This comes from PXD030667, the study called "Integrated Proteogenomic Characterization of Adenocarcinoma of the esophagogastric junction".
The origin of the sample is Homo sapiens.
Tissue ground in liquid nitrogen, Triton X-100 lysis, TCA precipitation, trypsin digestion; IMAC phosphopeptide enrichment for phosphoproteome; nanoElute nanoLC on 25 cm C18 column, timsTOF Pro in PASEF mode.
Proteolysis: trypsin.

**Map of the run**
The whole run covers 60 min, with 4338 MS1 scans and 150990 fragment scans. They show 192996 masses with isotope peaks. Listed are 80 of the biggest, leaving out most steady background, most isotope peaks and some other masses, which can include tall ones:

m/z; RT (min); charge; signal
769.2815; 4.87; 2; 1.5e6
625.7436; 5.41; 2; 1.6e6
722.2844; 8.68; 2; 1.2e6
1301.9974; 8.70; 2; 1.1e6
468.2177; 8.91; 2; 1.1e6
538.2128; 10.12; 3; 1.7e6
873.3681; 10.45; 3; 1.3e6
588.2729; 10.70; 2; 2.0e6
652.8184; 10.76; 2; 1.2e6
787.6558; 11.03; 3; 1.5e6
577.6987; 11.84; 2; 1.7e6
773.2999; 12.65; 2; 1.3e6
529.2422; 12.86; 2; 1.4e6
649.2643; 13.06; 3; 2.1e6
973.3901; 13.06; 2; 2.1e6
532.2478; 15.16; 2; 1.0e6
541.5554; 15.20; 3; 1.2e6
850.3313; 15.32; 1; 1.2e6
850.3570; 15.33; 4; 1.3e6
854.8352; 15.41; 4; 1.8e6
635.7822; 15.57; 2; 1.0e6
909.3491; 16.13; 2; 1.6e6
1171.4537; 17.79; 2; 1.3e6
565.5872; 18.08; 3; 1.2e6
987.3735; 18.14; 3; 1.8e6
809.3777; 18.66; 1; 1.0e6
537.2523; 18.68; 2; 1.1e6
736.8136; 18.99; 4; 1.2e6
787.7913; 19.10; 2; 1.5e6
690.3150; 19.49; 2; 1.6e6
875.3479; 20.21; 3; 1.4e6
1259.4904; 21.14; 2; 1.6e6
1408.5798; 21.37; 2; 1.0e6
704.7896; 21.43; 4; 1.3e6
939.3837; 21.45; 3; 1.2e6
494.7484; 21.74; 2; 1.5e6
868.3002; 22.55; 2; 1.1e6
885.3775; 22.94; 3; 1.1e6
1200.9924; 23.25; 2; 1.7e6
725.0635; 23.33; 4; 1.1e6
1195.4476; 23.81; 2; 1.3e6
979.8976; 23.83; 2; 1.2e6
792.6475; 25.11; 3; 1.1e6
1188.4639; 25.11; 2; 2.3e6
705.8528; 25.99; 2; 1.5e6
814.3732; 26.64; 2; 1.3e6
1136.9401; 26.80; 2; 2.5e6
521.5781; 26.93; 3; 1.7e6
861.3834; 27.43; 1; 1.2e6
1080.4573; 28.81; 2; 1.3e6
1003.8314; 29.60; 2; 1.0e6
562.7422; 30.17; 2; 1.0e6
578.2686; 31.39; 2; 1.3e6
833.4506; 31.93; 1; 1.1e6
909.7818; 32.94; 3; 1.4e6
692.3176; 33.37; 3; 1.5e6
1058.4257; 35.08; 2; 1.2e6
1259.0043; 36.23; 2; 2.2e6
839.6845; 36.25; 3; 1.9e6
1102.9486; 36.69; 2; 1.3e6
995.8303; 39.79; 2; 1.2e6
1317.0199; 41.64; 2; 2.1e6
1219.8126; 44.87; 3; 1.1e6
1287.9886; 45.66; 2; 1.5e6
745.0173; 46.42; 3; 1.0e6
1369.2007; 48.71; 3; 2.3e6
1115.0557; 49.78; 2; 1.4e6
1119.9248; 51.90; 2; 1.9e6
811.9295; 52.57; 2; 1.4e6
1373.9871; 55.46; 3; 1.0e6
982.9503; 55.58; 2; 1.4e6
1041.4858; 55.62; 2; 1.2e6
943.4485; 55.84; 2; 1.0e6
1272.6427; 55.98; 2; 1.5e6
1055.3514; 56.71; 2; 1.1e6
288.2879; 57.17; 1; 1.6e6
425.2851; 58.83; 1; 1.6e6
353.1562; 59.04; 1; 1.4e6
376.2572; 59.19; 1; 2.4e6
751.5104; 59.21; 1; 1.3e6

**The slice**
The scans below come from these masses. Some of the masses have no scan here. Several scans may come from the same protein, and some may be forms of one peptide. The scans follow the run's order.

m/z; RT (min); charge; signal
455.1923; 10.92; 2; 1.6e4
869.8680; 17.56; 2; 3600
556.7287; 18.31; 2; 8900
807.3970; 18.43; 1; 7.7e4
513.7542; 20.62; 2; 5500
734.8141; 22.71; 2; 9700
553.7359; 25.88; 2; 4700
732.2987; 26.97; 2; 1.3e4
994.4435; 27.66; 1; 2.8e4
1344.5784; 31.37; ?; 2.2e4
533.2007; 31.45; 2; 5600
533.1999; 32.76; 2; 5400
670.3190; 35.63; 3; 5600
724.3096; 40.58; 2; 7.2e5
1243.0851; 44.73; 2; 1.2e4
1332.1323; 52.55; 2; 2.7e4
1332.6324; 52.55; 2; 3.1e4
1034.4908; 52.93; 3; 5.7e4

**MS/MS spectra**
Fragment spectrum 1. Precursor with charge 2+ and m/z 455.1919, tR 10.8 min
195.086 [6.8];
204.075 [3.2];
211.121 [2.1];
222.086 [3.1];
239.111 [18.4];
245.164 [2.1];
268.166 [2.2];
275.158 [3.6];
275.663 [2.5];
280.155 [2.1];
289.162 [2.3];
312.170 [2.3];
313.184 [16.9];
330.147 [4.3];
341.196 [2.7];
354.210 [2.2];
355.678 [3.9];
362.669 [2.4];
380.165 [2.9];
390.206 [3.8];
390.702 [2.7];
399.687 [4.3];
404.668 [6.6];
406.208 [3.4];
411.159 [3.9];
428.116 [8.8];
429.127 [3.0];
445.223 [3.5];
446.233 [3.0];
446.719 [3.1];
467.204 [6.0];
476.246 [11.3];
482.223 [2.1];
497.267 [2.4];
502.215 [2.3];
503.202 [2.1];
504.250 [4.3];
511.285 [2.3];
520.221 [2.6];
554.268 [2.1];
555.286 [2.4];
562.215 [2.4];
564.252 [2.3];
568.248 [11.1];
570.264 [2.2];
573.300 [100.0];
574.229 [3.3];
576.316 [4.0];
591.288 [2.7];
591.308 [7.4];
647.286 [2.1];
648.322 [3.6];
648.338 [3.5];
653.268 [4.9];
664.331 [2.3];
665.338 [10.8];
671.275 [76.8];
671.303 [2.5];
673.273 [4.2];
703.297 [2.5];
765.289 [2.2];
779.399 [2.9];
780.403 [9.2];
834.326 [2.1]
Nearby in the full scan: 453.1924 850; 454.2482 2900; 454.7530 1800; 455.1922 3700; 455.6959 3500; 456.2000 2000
Ions assigned:
b2	239.111
y3-98	313.184
y6-98^2	355.678
y6^2	404.668
precursor-98^2	406.208
y3	411.159
int. PYS[Phospho]	428.116
y4-98	476.246
b5-98	568.248
y5-98	573.300
y5-18	653.268
y5	671.275
Putative IDs:
1. THPYS[Phospho]PK, 0.99
Source protein: Upstream stimulatory factor 1 (USF1, P22415) (or a close relative)

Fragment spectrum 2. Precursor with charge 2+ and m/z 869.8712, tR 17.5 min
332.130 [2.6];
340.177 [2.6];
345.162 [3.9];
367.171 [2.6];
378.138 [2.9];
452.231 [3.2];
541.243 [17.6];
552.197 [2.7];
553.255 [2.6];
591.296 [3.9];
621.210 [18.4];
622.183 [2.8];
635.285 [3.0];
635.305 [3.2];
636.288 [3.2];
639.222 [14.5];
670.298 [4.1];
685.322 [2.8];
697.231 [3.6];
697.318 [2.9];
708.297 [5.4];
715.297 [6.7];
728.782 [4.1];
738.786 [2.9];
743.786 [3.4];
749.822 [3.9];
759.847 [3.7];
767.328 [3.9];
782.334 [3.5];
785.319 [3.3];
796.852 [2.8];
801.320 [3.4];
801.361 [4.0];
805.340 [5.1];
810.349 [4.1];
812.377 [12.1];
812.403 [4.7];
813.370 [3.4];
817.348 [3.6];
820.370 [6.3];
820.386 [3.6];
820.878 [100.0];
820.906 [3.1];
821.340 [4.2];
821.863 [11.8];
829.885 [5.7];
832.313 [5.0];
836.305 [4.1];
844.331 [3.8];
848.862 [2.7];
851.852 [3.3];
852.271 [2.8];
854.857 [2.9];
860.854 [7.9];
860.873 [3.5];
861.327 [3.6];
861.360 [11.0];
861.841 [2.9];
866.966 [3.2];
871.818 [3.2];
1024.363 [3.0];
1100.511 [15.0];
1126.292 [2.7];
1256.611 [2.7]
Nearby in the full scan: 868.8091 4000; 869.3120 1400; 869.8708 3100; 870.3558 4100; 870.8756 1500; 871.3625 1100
Ions assigned:
b3-98	340.177
b5-98	541.243
b4	552.197
b5-18	621.210
y5	635.285
b5	639.222
y7-18	801.361
precursor-98^2	820.878
precursor-18^2	860.873
precursor-17^2	861.360
y10	1100.511
Putative IDs:
1. RNS[Phospho]NSPPSPSSMNQR, 0.60
2. RNSNS[Phospho]PPSPSSMNQR, 0.30
Source protein: Interferon regulatory factor 2-binding protein 2 (IRF2BP2, Q7Z5L9)

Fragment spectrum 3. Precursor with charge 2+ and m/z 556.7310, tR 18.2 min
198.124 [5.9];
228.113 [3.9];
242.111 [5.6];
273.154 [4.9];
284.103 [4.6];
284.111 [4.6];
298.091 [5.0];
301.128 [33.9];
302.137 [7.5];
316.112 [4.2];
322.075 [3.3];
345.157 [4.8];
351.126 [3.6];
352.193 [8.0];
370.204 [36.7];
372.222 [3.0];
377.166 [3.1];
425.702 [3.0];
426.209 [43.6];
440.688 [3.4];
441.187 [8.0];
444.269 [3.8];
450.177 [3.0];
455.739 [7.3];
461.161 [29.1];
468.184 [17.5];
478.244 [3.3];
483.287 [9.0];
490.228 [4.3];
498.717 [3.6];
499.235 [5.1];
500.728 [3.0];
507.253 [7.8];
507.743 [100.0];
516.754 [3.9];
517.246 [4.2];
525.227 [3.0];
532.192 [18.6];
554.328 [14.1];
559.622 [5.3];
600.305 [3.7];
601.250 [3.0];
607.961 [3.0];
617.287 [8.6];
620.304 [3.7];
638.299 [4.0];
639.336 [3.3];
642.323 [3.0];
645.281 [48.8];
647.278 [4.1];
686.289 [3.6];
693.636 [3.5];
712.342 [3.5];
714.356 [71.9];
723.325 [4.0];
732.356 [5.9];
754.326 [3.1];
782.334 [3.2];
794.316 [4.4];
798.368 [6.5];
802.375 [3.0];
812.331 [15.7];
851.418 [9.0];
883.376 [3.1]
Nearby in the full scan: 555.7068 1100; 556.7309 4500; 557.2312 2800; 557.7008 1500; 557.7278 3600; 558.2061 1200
Ions assigned:
y3-98	273.154
b2	301.128
int. C[Carbamidomethyl]AI	345.157
y4-98	370.204
y8-98^2	426.209
y4-18	450.177
b3	461.161
y4	468.184
y5-98	483.287
precursor-98^2	507.743
b4	532.192
y6-98	554.328
a5	617.287
b5	645.281
y7-98	714.356
y7-18	794.316
y7	812.331
y8-98	851.418
Putative IDs:
1. YHC[Carbamidomethyl]AIPGS[Phospho]K, 0.99
Source protein: Intermembrane lipid transfer protein VPS13C (VPS13C, Q709C8)

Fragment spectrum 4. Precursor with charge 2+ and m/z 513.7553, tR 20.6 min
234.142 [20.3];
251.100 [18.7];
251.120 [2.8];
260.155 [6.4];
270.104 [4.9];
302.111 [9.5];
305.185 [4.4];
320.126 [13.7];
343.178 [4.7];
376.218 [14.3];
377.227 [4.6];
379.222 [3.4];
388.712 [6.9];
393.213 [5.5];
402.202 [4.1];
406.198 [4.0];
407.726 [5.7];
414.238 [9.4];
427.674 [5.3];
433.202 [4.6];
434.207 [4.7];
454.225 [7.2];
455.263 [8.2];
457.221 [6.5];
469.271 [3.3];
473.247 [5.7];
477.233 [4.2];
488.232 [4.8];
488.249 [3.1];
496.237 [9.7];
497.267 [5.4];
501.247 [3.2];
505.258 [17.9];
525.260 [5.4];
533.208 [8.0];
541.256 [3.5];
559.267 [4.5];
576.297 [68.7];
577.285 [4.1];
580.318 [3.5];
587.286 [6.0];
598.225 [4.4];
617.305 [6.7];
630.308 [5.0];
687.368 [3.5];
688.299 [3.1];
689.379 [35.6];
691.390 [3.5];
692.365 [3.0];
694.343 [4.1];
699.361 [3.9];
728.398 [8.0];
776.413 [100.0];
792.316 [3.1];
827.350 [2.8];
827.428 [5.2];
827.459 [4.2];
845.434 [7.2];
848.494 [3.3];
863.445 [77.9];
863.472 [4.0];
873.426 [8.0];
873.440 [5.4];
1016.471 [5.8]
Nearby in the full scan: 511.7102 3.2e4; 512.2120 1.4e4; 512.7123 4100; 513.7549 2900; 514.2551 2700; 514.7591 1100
Ions assigned:
y2	234.142
b2	251.100
y3	305.185
b3-18	320.126
y4	376.218
y8^2	388.712
b4-18	433.202
y5-17	488.232
y5	505.258
y6-17	559.267
y6	576.297
y7	689.379
y8	776.413
y9-18	845.434
y9	863.445
Putative IDs:
1. YSSLAEAASK, 0.99
Source protein: Carbonic anhydrase 1 (CA1, P00915)

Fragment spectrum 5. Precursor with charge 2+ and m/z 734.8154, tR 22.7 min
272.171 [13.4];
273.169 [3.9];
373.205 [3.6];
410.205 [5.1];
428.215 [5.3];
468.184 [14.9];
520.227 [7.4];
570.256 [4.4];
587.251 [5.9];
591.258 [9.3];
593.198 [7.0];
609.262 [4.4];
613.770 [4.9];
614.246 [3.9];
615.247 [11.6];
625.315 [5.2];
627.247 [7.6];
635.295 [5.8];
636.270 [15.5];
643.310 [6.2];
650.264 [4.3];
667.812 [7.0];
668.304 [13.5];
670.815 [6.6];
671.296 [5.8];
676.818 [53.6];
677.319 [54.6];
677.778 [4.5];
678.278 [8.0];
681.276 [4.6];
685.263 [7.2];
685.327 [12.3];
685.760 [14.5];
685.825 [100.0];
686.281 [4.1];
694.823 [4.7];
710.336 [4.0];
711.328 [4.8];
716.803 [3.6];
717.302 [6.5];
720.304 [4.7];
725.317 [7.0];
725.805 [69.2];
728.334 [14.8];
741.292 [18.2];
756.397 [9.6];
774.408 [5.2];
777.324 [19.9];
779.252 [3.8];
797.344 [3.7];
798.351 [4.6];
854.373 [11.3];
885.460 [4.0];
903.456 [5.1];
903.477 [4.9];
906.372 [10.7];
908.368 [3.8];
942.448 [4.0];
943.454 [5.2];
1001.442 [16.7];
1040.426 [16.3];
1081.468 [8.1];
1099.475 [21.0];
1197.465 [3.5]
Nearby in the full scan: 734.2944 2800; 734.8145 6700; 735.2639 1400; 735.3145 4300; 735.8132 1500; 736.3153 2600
Ions assigned:
y2	272.171
b5	468.184
a6	587.251
b6	615.247
y5	627.247
y6-98	643.310
precursor-98^2	685.825
precursor-18^2	725.805
b7	728.334
y6	741.292
y7-98	756.397
y7	854.373
y8-98	903.477
y8	1001.442
b11-98	1099.475
b11	1197.465
Putative IDs:
1. EGGSHFINTSS[Phospho]PR, 0.85
2. other, 0.15
Source protein: F-box-like/WD repeat-containing protein TBL1X (TBL1X, O60907)

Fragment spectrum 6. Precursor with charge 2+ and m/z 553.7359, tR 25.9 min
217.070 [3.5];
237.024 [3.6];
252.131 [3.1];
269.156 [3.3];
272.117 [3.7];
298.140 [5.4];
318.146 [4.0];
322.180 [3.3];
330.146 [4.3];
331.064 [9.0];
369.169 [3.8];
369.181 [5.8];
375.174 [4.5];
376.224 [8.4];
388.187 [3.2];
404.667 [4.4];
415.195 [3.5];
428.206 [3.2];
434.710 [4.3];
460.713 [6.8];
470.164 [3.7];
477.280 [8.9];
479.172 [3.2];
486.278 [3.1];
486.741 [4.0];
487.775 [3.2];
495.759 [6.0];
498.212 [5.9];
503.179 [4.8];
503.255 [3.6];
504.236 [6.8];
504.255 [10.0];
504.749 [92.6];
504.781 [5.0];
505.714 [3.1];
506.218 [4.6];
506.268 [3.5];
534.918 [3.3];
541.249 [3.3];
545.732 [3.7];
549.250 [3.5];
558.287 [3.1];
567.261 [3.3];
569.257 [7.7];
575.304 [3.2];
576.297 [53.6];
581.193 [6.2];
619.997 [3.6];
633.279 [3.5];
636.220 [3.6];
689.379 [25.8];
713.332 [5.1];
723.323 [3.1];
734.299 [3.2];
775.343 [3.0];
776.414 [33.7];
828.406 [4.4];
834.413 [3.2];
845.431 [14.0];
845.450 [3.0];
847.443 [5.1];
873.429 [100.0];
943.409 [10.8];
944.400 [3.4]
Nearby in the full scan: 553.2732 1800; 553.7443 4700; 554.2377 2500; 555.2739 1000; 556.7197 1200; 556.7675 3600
Relative to scan 4, the neutral mass is about 79.96 Da heavier. Recurring here: that scan's y6, y7 and y8. Moved by the same mass: that scan's b2 to 331.064, y9 to 943.409.
Ions assigned:
b2	331.064
precursor-98^2	504.749
y6-18	558.287
y6	576.297
b6-98	633.279
y7	689.379
y8	776.414
y9-98	845.431
y9	943.409
Putative IDs:
1. YS[Phospho]SLAEAASK, 0.99
Source protein: Carbonic anhydrase 1 (CA1, P00915)

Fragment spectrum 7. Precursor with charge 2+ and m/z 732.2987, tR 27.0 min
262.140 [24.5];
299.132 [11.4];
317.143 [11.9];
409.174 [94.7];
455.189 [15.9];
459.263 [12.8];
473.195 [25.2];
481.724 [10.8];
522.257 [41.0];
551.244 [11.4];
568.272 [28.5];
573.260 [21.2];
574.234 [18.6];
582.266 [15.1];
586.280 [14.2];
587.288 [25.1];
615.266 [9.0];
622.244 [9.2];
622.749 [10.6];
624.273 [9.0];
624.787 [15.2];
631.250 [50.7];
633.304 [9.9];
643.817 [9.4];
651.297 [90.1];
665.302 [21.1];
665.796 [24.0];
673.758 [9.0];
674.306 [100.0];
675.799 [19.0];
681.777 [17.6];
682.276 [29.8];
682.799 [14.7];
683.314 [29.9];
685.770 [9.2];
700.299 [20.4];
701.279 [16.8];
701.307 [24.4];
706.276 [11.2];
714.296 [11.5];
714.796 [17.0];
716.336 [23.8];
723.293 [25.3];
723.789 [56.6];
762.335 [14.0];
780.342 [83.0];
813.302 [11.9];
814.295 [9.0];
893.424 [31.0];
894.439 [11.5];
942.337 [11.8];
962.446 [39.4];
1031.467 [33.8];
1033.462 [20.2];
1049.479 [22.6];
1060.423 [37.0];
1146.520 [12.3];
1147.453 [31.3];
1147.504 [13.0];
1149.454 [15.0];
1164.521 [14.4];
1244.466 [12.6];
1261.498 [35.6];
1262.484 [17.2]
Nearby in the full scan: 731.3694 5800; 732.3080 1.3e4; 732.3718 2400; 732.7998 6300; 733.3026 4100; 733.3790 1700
Ions assigned:
y2	262.140
b3-18	299.132
b3	317.143
y3	409.174
b5-98	473.195
y8-98^2	481.724
y4	522.257
y9^2	574.234
y10-98^2	582.266
b6-98	586.280
y10-18^2	622.244
y10-18^2 isotope	622.749
y10^2	631.250
y5	651.297
y11^2	681.777
precursor-98^2	683.314
precursor-64^2	700.299
precursor-18^2	723.293
precursor-17^2	723.789
y6-18	762.335
y6	780.342
b7	813.302
y7	893.424
b8	942.337
y8-98	962.446
y9-98	1049.479
y8	1060.423
y9	1147.453
y10-17	1244.466
y10	1261.498
Putative IDs:
1. TTNSS[Phospho]LEEIM[Oxidation]DK, 0.99
Source protein: Intermembrane lipid transfer protein VPS13C (VPS13C, Q709C8)

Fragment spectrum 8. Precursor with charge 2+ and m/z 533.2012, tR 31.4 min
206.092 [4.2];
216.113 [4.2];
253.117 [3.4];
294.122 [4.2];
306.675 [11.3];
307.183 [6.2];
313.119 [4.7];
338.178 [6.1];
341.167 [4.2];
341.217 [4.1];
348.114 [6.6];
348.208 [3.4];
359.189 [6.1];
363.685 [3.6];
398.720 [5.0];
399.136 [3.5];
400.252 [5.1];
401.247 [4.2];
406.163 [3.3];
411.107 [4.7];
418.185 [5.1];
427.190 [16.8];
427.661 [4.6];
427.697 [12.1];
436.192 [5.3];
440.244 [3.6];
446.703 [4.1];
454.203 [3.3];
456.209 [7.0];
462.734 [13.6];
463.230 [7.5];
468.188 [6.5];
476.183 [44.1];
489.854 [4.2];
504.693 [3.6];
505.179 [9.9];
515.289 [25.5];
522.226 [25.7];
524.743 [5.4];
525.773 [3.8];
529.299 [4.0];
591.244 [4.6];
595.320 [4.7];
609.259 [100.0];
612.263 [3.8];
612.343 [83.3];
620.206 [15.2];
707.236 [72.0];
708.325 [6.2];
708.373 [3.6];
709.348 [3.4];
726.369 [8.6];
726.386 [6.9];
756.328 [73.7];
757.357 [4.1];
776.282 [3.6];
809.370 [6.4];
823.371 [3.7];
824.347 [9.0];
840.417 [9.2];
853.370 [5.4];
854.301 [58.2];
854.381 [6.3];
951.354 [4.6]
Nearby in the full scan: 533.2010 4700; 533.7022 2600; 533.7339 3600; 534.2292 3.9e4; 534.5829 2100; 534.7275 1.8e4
Ions assigned:
y2	338.178
y7-98^2	427.190
y6^2	427.661
y7^2	476.183
y8^2	504.693
y3	505.179
y4-98	522.226
y5-98	609.259
y4	620.206
y5	707.236
y6-98	756.328
y7-98	853.370
y6	854.301
y7	951.354
Putative IDs:
1. GGPFSDS[Phospho]YR, 0.99
Source protein: Carbonic anhydrase 1 (CA1, P00915)

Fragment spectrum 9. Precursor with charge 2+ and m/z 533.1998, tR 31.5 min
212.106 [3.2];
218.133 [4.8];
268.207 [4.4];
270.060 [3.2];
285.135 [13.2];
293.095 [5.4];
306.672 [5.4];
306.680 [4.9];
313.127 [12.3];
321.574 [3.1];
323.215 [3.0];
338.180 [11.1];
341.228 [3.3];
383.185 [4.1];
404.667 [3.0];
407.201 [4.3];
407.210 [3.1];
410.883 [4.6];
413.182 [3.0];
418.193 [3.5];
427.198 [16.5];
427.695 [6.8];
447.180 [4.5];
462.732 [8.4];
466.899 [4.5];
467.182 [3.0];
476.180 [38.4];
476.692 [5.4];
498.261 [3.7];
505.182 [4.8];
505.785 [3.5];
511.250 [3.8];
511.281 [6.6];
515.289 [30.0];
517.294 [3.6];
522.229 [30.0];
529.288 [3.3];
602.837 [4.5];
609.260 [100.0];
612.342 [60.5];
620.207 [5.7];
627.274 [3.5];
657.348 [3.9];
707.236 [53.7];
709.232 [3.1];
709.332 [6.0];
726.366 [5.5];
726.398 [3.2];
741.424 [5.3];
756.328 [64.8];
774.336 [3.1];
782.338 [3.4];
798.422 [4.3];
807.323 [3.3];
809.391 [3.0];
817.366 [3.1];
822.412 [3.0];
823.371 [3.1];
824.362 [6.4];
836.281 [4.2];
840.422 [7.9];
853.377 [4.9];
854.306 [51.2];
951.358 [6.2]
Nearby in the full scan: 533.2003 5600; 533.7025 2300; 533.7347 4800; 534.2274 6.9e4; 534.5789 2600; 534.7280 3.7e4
The same precursor as scan 8 and at about the same time. Recurring here: scan 8's y2, y3, y4, y5, y6, y7 and y7^2.
Ions assigned:
b3	212.106
y2	338.180
y3-98	407.201
y7-98^2	427.198
y7-18^2	467.182
y7^2	476.180
y3	505.182
y4-98	522.229
y5-98	609.260
y4	620.207
y5	707.236
y6-98	756.328
y6-18	836.281
y7-98	853.377
y6	854.306
y7	951.358
Putative IDs:
1. GGPFSDS[Phospho]YR, 0.99
Source protein: Carbonic anhydrase 1 (CA1, P00915)

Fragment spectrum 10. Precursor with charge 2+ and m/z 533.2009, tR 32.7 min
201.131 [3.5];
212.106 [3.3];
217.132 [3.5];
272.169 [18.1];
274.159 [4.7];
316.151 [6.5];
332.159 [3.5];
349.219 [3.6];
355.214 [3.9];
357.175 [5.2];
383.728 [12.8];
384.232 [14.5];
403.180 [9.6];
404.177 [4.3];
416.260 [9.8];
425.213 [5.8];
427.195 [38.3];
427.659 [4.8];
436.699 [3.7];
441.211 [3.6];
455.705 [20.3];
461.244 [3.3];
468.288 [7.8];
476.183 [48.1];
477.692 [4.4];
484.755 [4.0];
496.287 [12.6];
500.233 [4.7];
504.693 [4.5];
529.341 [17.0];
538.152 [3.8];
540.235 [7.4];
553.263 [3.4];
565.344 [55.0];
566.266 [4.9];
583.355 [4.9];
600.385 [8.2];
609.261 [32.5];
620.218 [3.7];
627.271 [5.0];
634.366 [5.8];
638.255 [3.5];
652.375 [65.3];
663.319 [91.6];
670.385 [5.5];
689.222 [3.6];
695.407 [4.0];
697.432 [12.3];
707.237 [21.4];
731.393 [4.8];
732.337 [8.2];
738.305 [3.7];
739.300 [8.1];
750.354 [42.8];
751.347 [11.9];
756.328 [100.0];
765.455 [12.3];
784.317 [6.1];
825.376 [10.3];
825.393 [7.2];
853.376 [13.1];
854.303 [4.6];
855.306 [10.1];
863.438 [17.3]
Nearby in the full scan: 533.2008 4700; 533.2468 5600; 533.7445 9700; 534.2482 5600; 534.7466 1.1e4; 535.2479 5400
The same precursor as scan 8. A modification may sit on another residue here, which would move the fragments between the two sites. Shared peaks include that scan's y5, y6, y6^2, y7^2 and y8^2.
Ions assigned:
b3	212.106
y3	425.213
y7-98^2	427.195
y6^2	427.659
y8-98^2	455.705
y7^2	476.183
y8^2	504.693
y4	540.235
y5-98	609.261
y5-18	689.222
y5	707.237
y6-98	756.328
y7-98	853.376
y6	854.303
Putative IDs:
1. GGPFS[Phospho]DSYR, 0.99
Source protein: Carbonic anhydrase 1 (CA1, P00915)

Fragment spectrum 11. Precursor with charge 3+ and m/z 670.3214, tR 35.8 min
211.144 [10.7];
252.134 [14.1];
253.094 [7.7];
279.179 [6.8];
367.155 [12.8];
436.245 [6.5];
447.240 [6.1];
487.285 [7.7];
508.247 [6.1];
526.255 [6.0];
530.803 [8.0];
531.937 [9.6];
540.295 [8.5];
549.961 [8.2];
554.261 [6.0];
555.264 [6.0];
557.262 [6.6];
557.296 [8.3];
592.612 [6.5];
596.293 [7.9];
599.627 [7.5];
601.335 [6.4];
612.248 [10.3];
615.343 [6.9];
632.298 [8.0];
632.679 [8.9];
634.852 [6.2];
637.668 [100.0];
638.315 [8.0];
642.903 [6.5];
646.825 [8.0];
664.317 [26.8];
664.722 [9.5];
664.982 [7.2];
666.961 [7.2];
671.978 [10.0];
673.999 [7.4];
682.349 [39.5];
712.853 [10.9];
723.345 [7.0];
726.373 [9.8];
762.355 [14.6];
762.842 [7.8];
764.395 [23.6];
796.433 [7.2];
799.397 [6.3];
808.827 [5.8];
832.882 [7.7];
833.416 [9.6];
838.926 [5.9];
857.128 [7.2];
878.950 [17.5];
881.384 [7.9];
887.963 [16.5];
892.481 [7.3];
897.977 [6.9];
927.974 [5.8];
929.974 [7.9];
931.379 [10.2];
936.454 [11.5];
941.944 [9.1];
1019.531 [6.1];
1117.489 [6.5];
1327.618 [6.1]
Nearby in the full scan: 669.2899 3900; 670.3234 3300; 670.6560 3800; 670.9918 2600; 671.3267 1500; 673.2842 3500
Ions assigned:
int. PI	211.144
b2	253.094
y5	487.285
b10-18^2	530.803
b5	554.261
y6	601.335
precursor-98^3	637.668
y12^2	664.317
b6	682.349
b13-98^2	712.853
y7	764.395
y8-98	833.416
y16^2	878.950
b8	892.481
y8	931.379
y17^2	936.454
y10-98	1019.531
y10	1117.489
y12	1327.618
Putative IDs:
1. HDTSLKPISVS[Phospho]YNPATAK, 0.80
2. HDTSLKPIS[Phospho]VSYNPATAK, 0.15
Source protein: Carbonic anhydrase 1 (CA1, P00915)

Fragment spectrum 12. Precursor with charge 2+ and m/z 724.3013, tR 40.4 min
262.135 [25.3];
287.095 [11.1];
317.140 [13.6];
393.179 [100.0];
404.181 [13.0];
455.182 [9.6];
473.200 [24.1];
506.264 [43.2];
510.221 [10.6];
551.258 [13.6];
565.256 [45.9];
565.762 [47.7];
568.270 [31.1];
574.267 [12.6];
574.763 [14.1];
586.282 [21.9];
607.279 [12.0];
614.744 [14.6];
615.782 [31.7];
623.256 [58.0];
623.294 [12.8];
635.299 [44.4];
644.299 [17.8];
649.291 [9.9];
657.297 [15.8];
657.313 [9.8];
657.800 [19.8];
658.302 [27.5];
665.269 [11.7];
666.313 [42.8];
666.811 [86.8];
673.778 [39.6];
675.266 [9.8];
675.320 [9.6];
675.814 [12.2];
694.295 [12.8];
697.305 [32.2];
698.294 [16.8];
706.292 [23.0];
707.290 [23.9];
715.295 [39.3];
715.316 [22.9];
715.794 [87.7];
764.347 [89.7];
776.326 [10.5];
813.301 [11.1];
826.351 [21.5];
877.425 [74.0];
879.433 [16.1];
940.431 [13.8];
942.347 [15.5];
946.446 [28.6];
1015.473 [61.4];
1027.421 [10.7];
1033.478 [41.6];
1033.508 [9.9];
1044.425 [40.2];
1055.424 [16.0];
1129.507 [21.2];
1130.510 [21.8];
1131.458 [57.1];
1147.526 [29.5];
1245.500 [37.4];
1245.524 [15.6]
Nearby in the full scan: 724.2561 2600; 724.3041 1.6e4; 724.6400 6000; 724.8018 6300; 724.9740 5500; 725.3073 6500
Compared with scan 7, the neutral mass is about 15.99 Da lighter. The peaks in common include that scan's b3, b7, b8 and y2. Moved by the same mass: scan 7's y3 to 393.179, y4 to 506.264, y5 to 635.299, y6 to 764.347, y7 to 877.425.
Ions assigned:
y2	262.135
b3	317.140
y3	393.179
b4	404.181
b5-98	473.200
y4	506.264
y10-98^2	574.267
b6-98	586.282
y10-17^2	614.744
y10^2	623.256
y5	635.299
y11-17^2	665.269
y11^2	673.778
precursor-98^2	675.320
precursor-18^2	715.295
b7-98	715.316
precursor-17^2	715.794
y6	764.347
b7	813.301
y7	877.425
b8	942.347
y8-98	946.446
y9-98	1033.478
y8	1044.425
b9	1055.424
y9	1131.458
y10-98	1147.526
y10	1245.500
Putative IDs:
1. TTNSS[Phospho]LEEIMDK, 0.99
Source protein: Intermembrane lipid transfer protein VPS13C (VPS13C, Q709C8)

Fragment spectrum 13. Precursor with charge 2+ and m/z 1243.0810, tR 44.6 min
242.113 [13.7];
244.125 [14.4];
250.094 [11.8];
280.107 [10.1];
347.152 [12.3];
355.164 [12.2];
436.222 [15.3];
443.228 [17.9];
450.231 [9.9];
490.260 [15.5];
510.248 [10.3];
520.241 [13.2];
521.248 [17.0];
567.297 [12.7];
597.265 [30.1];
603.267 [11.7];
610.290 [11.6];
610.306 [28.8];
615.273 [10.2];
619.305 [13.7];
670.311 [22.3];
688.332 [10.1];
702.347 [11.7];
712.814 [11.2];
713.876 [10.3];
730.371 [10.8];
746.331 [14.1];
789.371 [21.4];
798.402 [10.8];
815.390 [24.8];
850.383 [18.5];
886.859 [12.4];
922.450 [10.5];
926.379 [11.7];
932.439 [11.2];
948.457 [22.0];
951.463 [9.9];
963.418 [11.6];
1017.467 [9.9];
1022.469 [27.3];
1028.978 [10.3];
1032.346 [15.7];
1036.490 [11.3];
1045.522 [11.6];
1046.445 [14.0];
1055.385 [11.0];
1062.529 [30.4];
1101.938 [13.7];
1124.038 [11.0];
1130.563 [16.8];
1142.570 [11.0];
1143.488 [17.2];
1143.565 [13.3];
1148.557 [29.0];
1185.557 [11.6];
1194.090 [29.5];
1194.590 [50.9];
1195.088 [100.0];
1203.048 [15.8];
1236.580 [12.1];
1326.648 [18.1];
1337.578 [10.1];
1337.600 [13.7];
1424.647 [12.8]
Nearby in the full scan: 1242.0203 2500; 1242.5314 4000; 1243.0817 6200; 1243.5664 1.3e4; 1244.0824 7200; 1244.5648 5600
Ions assigned:
b4	443.228
int. PPPPT	490.260
int. PTSSF	520.241
y5	610.306
int. PMTPTS	615.273
int. PTSSFV	619.305
y13^2	712.814
b8	815.390
y9-98	948.457
y10-98	1045.522
y9	1046.445
b11-18	1130.563
y11-98	1142.570
y10	1143.488
y11-98 isotope	1143.565
b11	1148.557
precursor-98^2	1194.090
precursor-98^2 isotope	1194.590
precursor-98^2 2nd isotope	1195.088
y13-98	1326.648
y12	1337.600
y13	1424.647
Putative IDs:
1. IPMTPTSSFVSPPPPTAS[Phospho]PHSNR, 0.85
2. other, 0.15
Source protein: Interferon regulatory factor 2-binding protein 2 (IRF2BP2, Q7Z5L9)

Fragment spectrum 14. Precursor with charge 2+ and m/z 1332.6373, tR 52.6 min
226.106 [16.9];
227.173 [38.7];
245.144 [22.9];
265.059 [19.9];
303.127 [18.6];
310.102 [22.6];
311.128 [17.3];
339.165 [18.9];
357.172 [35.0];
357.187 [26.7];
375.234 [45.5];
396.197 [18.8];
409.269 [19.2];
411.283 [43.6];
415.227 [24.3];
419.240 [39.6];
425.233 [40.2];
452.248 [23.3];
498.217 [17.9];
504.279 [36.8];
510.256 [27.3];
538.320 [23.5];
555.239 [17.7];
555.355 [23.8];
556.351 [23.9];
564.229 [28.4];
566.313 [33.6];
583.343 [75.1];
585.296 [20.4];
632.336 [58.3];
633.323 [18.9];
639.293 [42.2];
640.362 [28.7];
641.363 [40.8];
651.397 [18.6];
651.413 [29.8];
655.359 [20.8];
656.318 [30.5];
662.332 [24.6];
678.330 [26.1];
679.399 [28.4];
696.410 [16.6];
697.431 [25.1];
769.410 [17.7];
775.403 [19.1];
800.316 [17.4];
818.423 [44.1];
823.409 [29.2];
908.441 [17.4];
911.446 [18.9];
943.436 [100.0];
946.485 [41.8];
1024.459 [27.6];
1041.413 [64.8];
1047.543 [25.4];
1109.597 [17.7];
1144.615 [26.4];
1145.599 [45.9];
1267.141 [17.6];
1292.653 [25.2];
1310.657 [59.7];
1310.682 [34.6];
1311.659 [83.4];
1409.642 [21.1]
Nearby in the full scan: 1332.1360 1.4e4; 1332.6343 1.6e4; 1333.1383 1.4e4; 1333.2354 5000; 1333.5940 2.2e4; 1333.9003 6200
Ions assigned:
b2	227.173
int. SSQ	303.127
y3	375.234
y4	504.279
b5-17	566.313
b5	583.343
y5	632.336
b6-17	679.399
y7	818.423
y8	946.485
y9	1047.543
b11-18	1109.597
y10	1144.615
y12-98	1310.682
Putative IDs:
1. ILLENLGEASSQPS[Phospho]PTQSVQETVR with an M+1 precursor, 0.85
2. other, 0.15
Source protein: Intermembrane lipid transfer protein VPS13C (VPS13C, Q709C8)

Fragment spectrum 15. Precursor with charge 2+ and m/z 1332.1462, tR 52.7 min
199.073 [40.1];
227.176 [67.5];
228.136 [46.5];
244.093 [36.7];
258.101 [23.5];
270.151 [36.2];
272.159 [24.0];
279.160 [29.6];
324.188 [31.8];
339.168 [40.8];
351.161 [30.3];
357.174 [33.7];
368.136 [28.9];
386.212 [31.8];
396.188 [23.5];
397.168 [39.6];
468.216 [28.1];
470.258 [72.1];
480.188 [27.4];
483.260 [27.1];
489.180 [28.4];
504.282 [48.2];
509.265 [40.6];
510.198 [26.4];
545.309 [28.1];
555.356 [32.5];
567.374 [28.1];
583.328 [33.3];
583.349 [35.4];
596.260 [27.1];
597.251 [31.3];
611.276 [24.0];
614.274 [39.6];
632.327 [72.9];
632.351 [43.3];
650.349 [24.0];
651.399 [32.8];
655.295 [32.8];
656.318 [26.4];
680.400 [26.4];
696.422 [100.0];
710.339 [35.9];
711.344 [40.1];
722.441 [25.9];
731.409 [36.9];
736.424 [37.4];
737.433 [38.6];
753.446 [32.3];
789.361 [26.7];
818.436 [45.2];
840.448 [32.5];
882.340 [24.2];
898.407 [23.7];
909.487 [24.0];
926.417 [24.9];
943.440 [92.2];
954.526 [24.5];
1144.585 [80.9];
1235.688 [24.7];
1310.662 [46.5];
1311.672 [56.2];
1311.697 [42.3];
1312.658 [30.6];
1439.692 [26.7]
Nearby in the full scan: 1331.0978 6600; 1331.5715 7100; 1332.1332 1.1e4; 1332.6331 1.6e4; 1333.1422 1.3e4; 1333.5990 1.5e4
Ions assigned:
b2	227.176
int. LEN-18	339.168
int. LEN	357.174
int. LLEN	470.258
y4	504.282
b5	583.349
y5	632.327
b6	696.422
y6	731.409
b7-17	736.424
b7	753.446
y7	818.436
y10	1144.585
y12-98	1310.662
y12-98 isotope	1311.672
Putative IDs:
1. ILLENLGEASSQPS[Phospho]PTQSVQETVR, 0.85
2. other, 0.15
Source protein: Intermembrane lipid transfer protein VPS13C (VPS13C, Q709C8)

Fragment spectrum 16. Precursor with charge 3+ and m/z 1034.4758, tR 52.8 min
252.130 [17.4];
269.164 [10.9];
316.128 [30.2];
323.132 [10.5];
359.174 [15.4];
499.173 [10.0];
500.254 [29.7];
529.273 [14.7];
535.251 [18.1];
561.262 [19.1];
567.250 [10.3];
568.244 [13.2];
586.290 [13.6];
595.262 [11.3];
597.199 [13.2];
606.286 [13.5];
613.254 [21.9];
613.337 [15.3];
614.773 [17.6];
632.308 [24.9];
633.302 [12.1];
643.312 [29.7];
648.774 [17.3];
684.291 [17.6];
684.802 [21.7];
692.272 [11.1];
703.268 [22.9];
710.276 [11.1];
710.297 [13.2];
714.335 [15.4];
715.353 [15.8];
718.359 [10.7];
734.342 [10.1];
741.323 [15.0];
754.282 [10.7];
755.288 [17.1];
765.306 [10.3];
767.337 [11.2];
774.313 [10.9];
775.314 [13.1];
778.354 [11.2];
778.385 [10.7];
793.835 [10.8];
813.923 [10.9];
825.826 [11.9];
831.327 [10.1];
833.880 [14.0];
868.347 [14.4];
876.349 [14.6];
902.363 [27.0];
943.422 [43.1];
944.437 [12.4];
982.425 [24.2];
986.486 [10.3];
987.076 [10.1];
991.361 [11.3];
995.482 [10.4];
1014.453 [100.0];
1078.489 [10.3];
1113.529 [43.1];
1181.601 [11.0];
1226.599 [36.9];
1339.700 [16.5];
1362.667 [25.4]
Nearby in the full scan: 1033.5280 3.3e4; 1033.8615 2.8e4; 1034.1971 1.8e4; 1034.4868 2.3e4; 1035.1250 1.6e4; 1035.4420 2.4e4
Ions assigned:
int. PM[Oxidation]AAL	500.254
y5	529.273
y6	586.290
int. PM[Oxidation]AALI	613.337
y7	643.312
b8-98	778.385
b8	876.349
y10	943.422
b9	991.361
y11	1014.453
b11-98	1078.489
y12	1113.529
y13	1226.599
y14	1339.700
Putative IDs:
1. T[Phospho]TPPEAAQN[Deamidated]GQSPM[Oxidation]AALILVADNAGGSHASK, 0.60
2. TTPPEAAQNGQS[Phospho]PM[Oxidation]AALILVADNAGGSHASK with an M+1 precursor, 0.15
3. TT[Phospho]PPEAAQNGQSPM[Oxidation]AALILVADNAGGSHASK with an M+1 precursor, 0.10
4. other, 0.15
Source protein: Interferon regulatory factor 2-binding protein 2 (IRF2BP2, Q7Z5L9), if the peptide is right

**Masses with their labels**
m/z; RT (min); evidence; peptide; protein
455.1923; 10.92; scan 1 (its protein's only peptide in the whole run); THPYS[Phospho]PK; USF1 (or a close relative) (rests on one peptide)
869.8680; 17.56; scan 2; RNS[Phospho]NSPPSPSSMNQR (site uncertain); IRF2BP2
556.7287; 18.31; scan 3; YHC[Carbamidomethyl]AIPGS[Phospho]K; VPS13C
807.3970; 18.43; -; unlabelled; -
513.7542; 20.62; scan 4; YSSLAEAASK; CA1
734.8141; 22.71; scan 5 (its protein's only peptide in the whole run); EGGSHFINTSS[Phospho]PR; TBL1X (rests on one peptide)
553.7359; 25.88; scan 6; YS[Phospho]SLAEAASK; CA1
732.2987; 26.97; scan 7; TTNSS[Phospho]LEEIM[Oxidation]DK; VPS13C
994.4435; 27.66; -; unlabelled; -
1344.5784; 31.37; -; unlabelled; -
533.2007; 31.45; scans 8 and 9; GGPFSDS[Phospho]YR; CA1
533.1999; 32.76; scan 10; GGPFS[Phospho]DSYR; CA1
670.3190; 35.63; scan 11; HDTSLKPISVS[Phospho]YNPATAK (site uncertain); CA1
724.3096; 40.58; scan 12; TTNSS[Phospho]LEEIMDK; VPS13C
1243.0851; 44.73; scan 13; IPMTPTSSFVSPPPPTAS[Phospho]PHSNR; IRF2BP2
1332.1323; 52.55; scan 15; ILLENLGEASSQPS[Phospho]PTQSVQETVR; VPS13C
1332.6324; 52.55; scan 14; ILLENLGEASSQPS[Phospho]PTQSVQETVR with an M+1 precursor; VPS13C
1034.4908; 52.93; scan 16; T[Phospho]TPPEAAQN[Deamidated]GQSPM[Oxidation]AALILVADNAGGSHASK (uncertain); IRF2BP2, if the peptide is right

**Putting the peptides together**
- Scans 2 and 13: 2 peptides of Interferon regulatory factor 2-binding protein 2 (IRF2BP2, Q7Z5L9). These scans cover residues 389-411 and 453-467 of its 587 residues. Scan 16 may belong here too.
- Scans 3, 7, 12, 14 and 15: 3 peptides of Intermembrane lipid transfer protein VPS13C (VPS13C, Q709C8). These scans cover residues 733-744, 1881-1904 and 3634-3642 of its 3753 residues.
- Scans 4, 6, 8, 9, 10 and 11: 3 peptides of Carbonic anhydrase 1 (CA1, P00915). These scans cover residues 41-58, 82-90 and 129-138 of its 261 residues.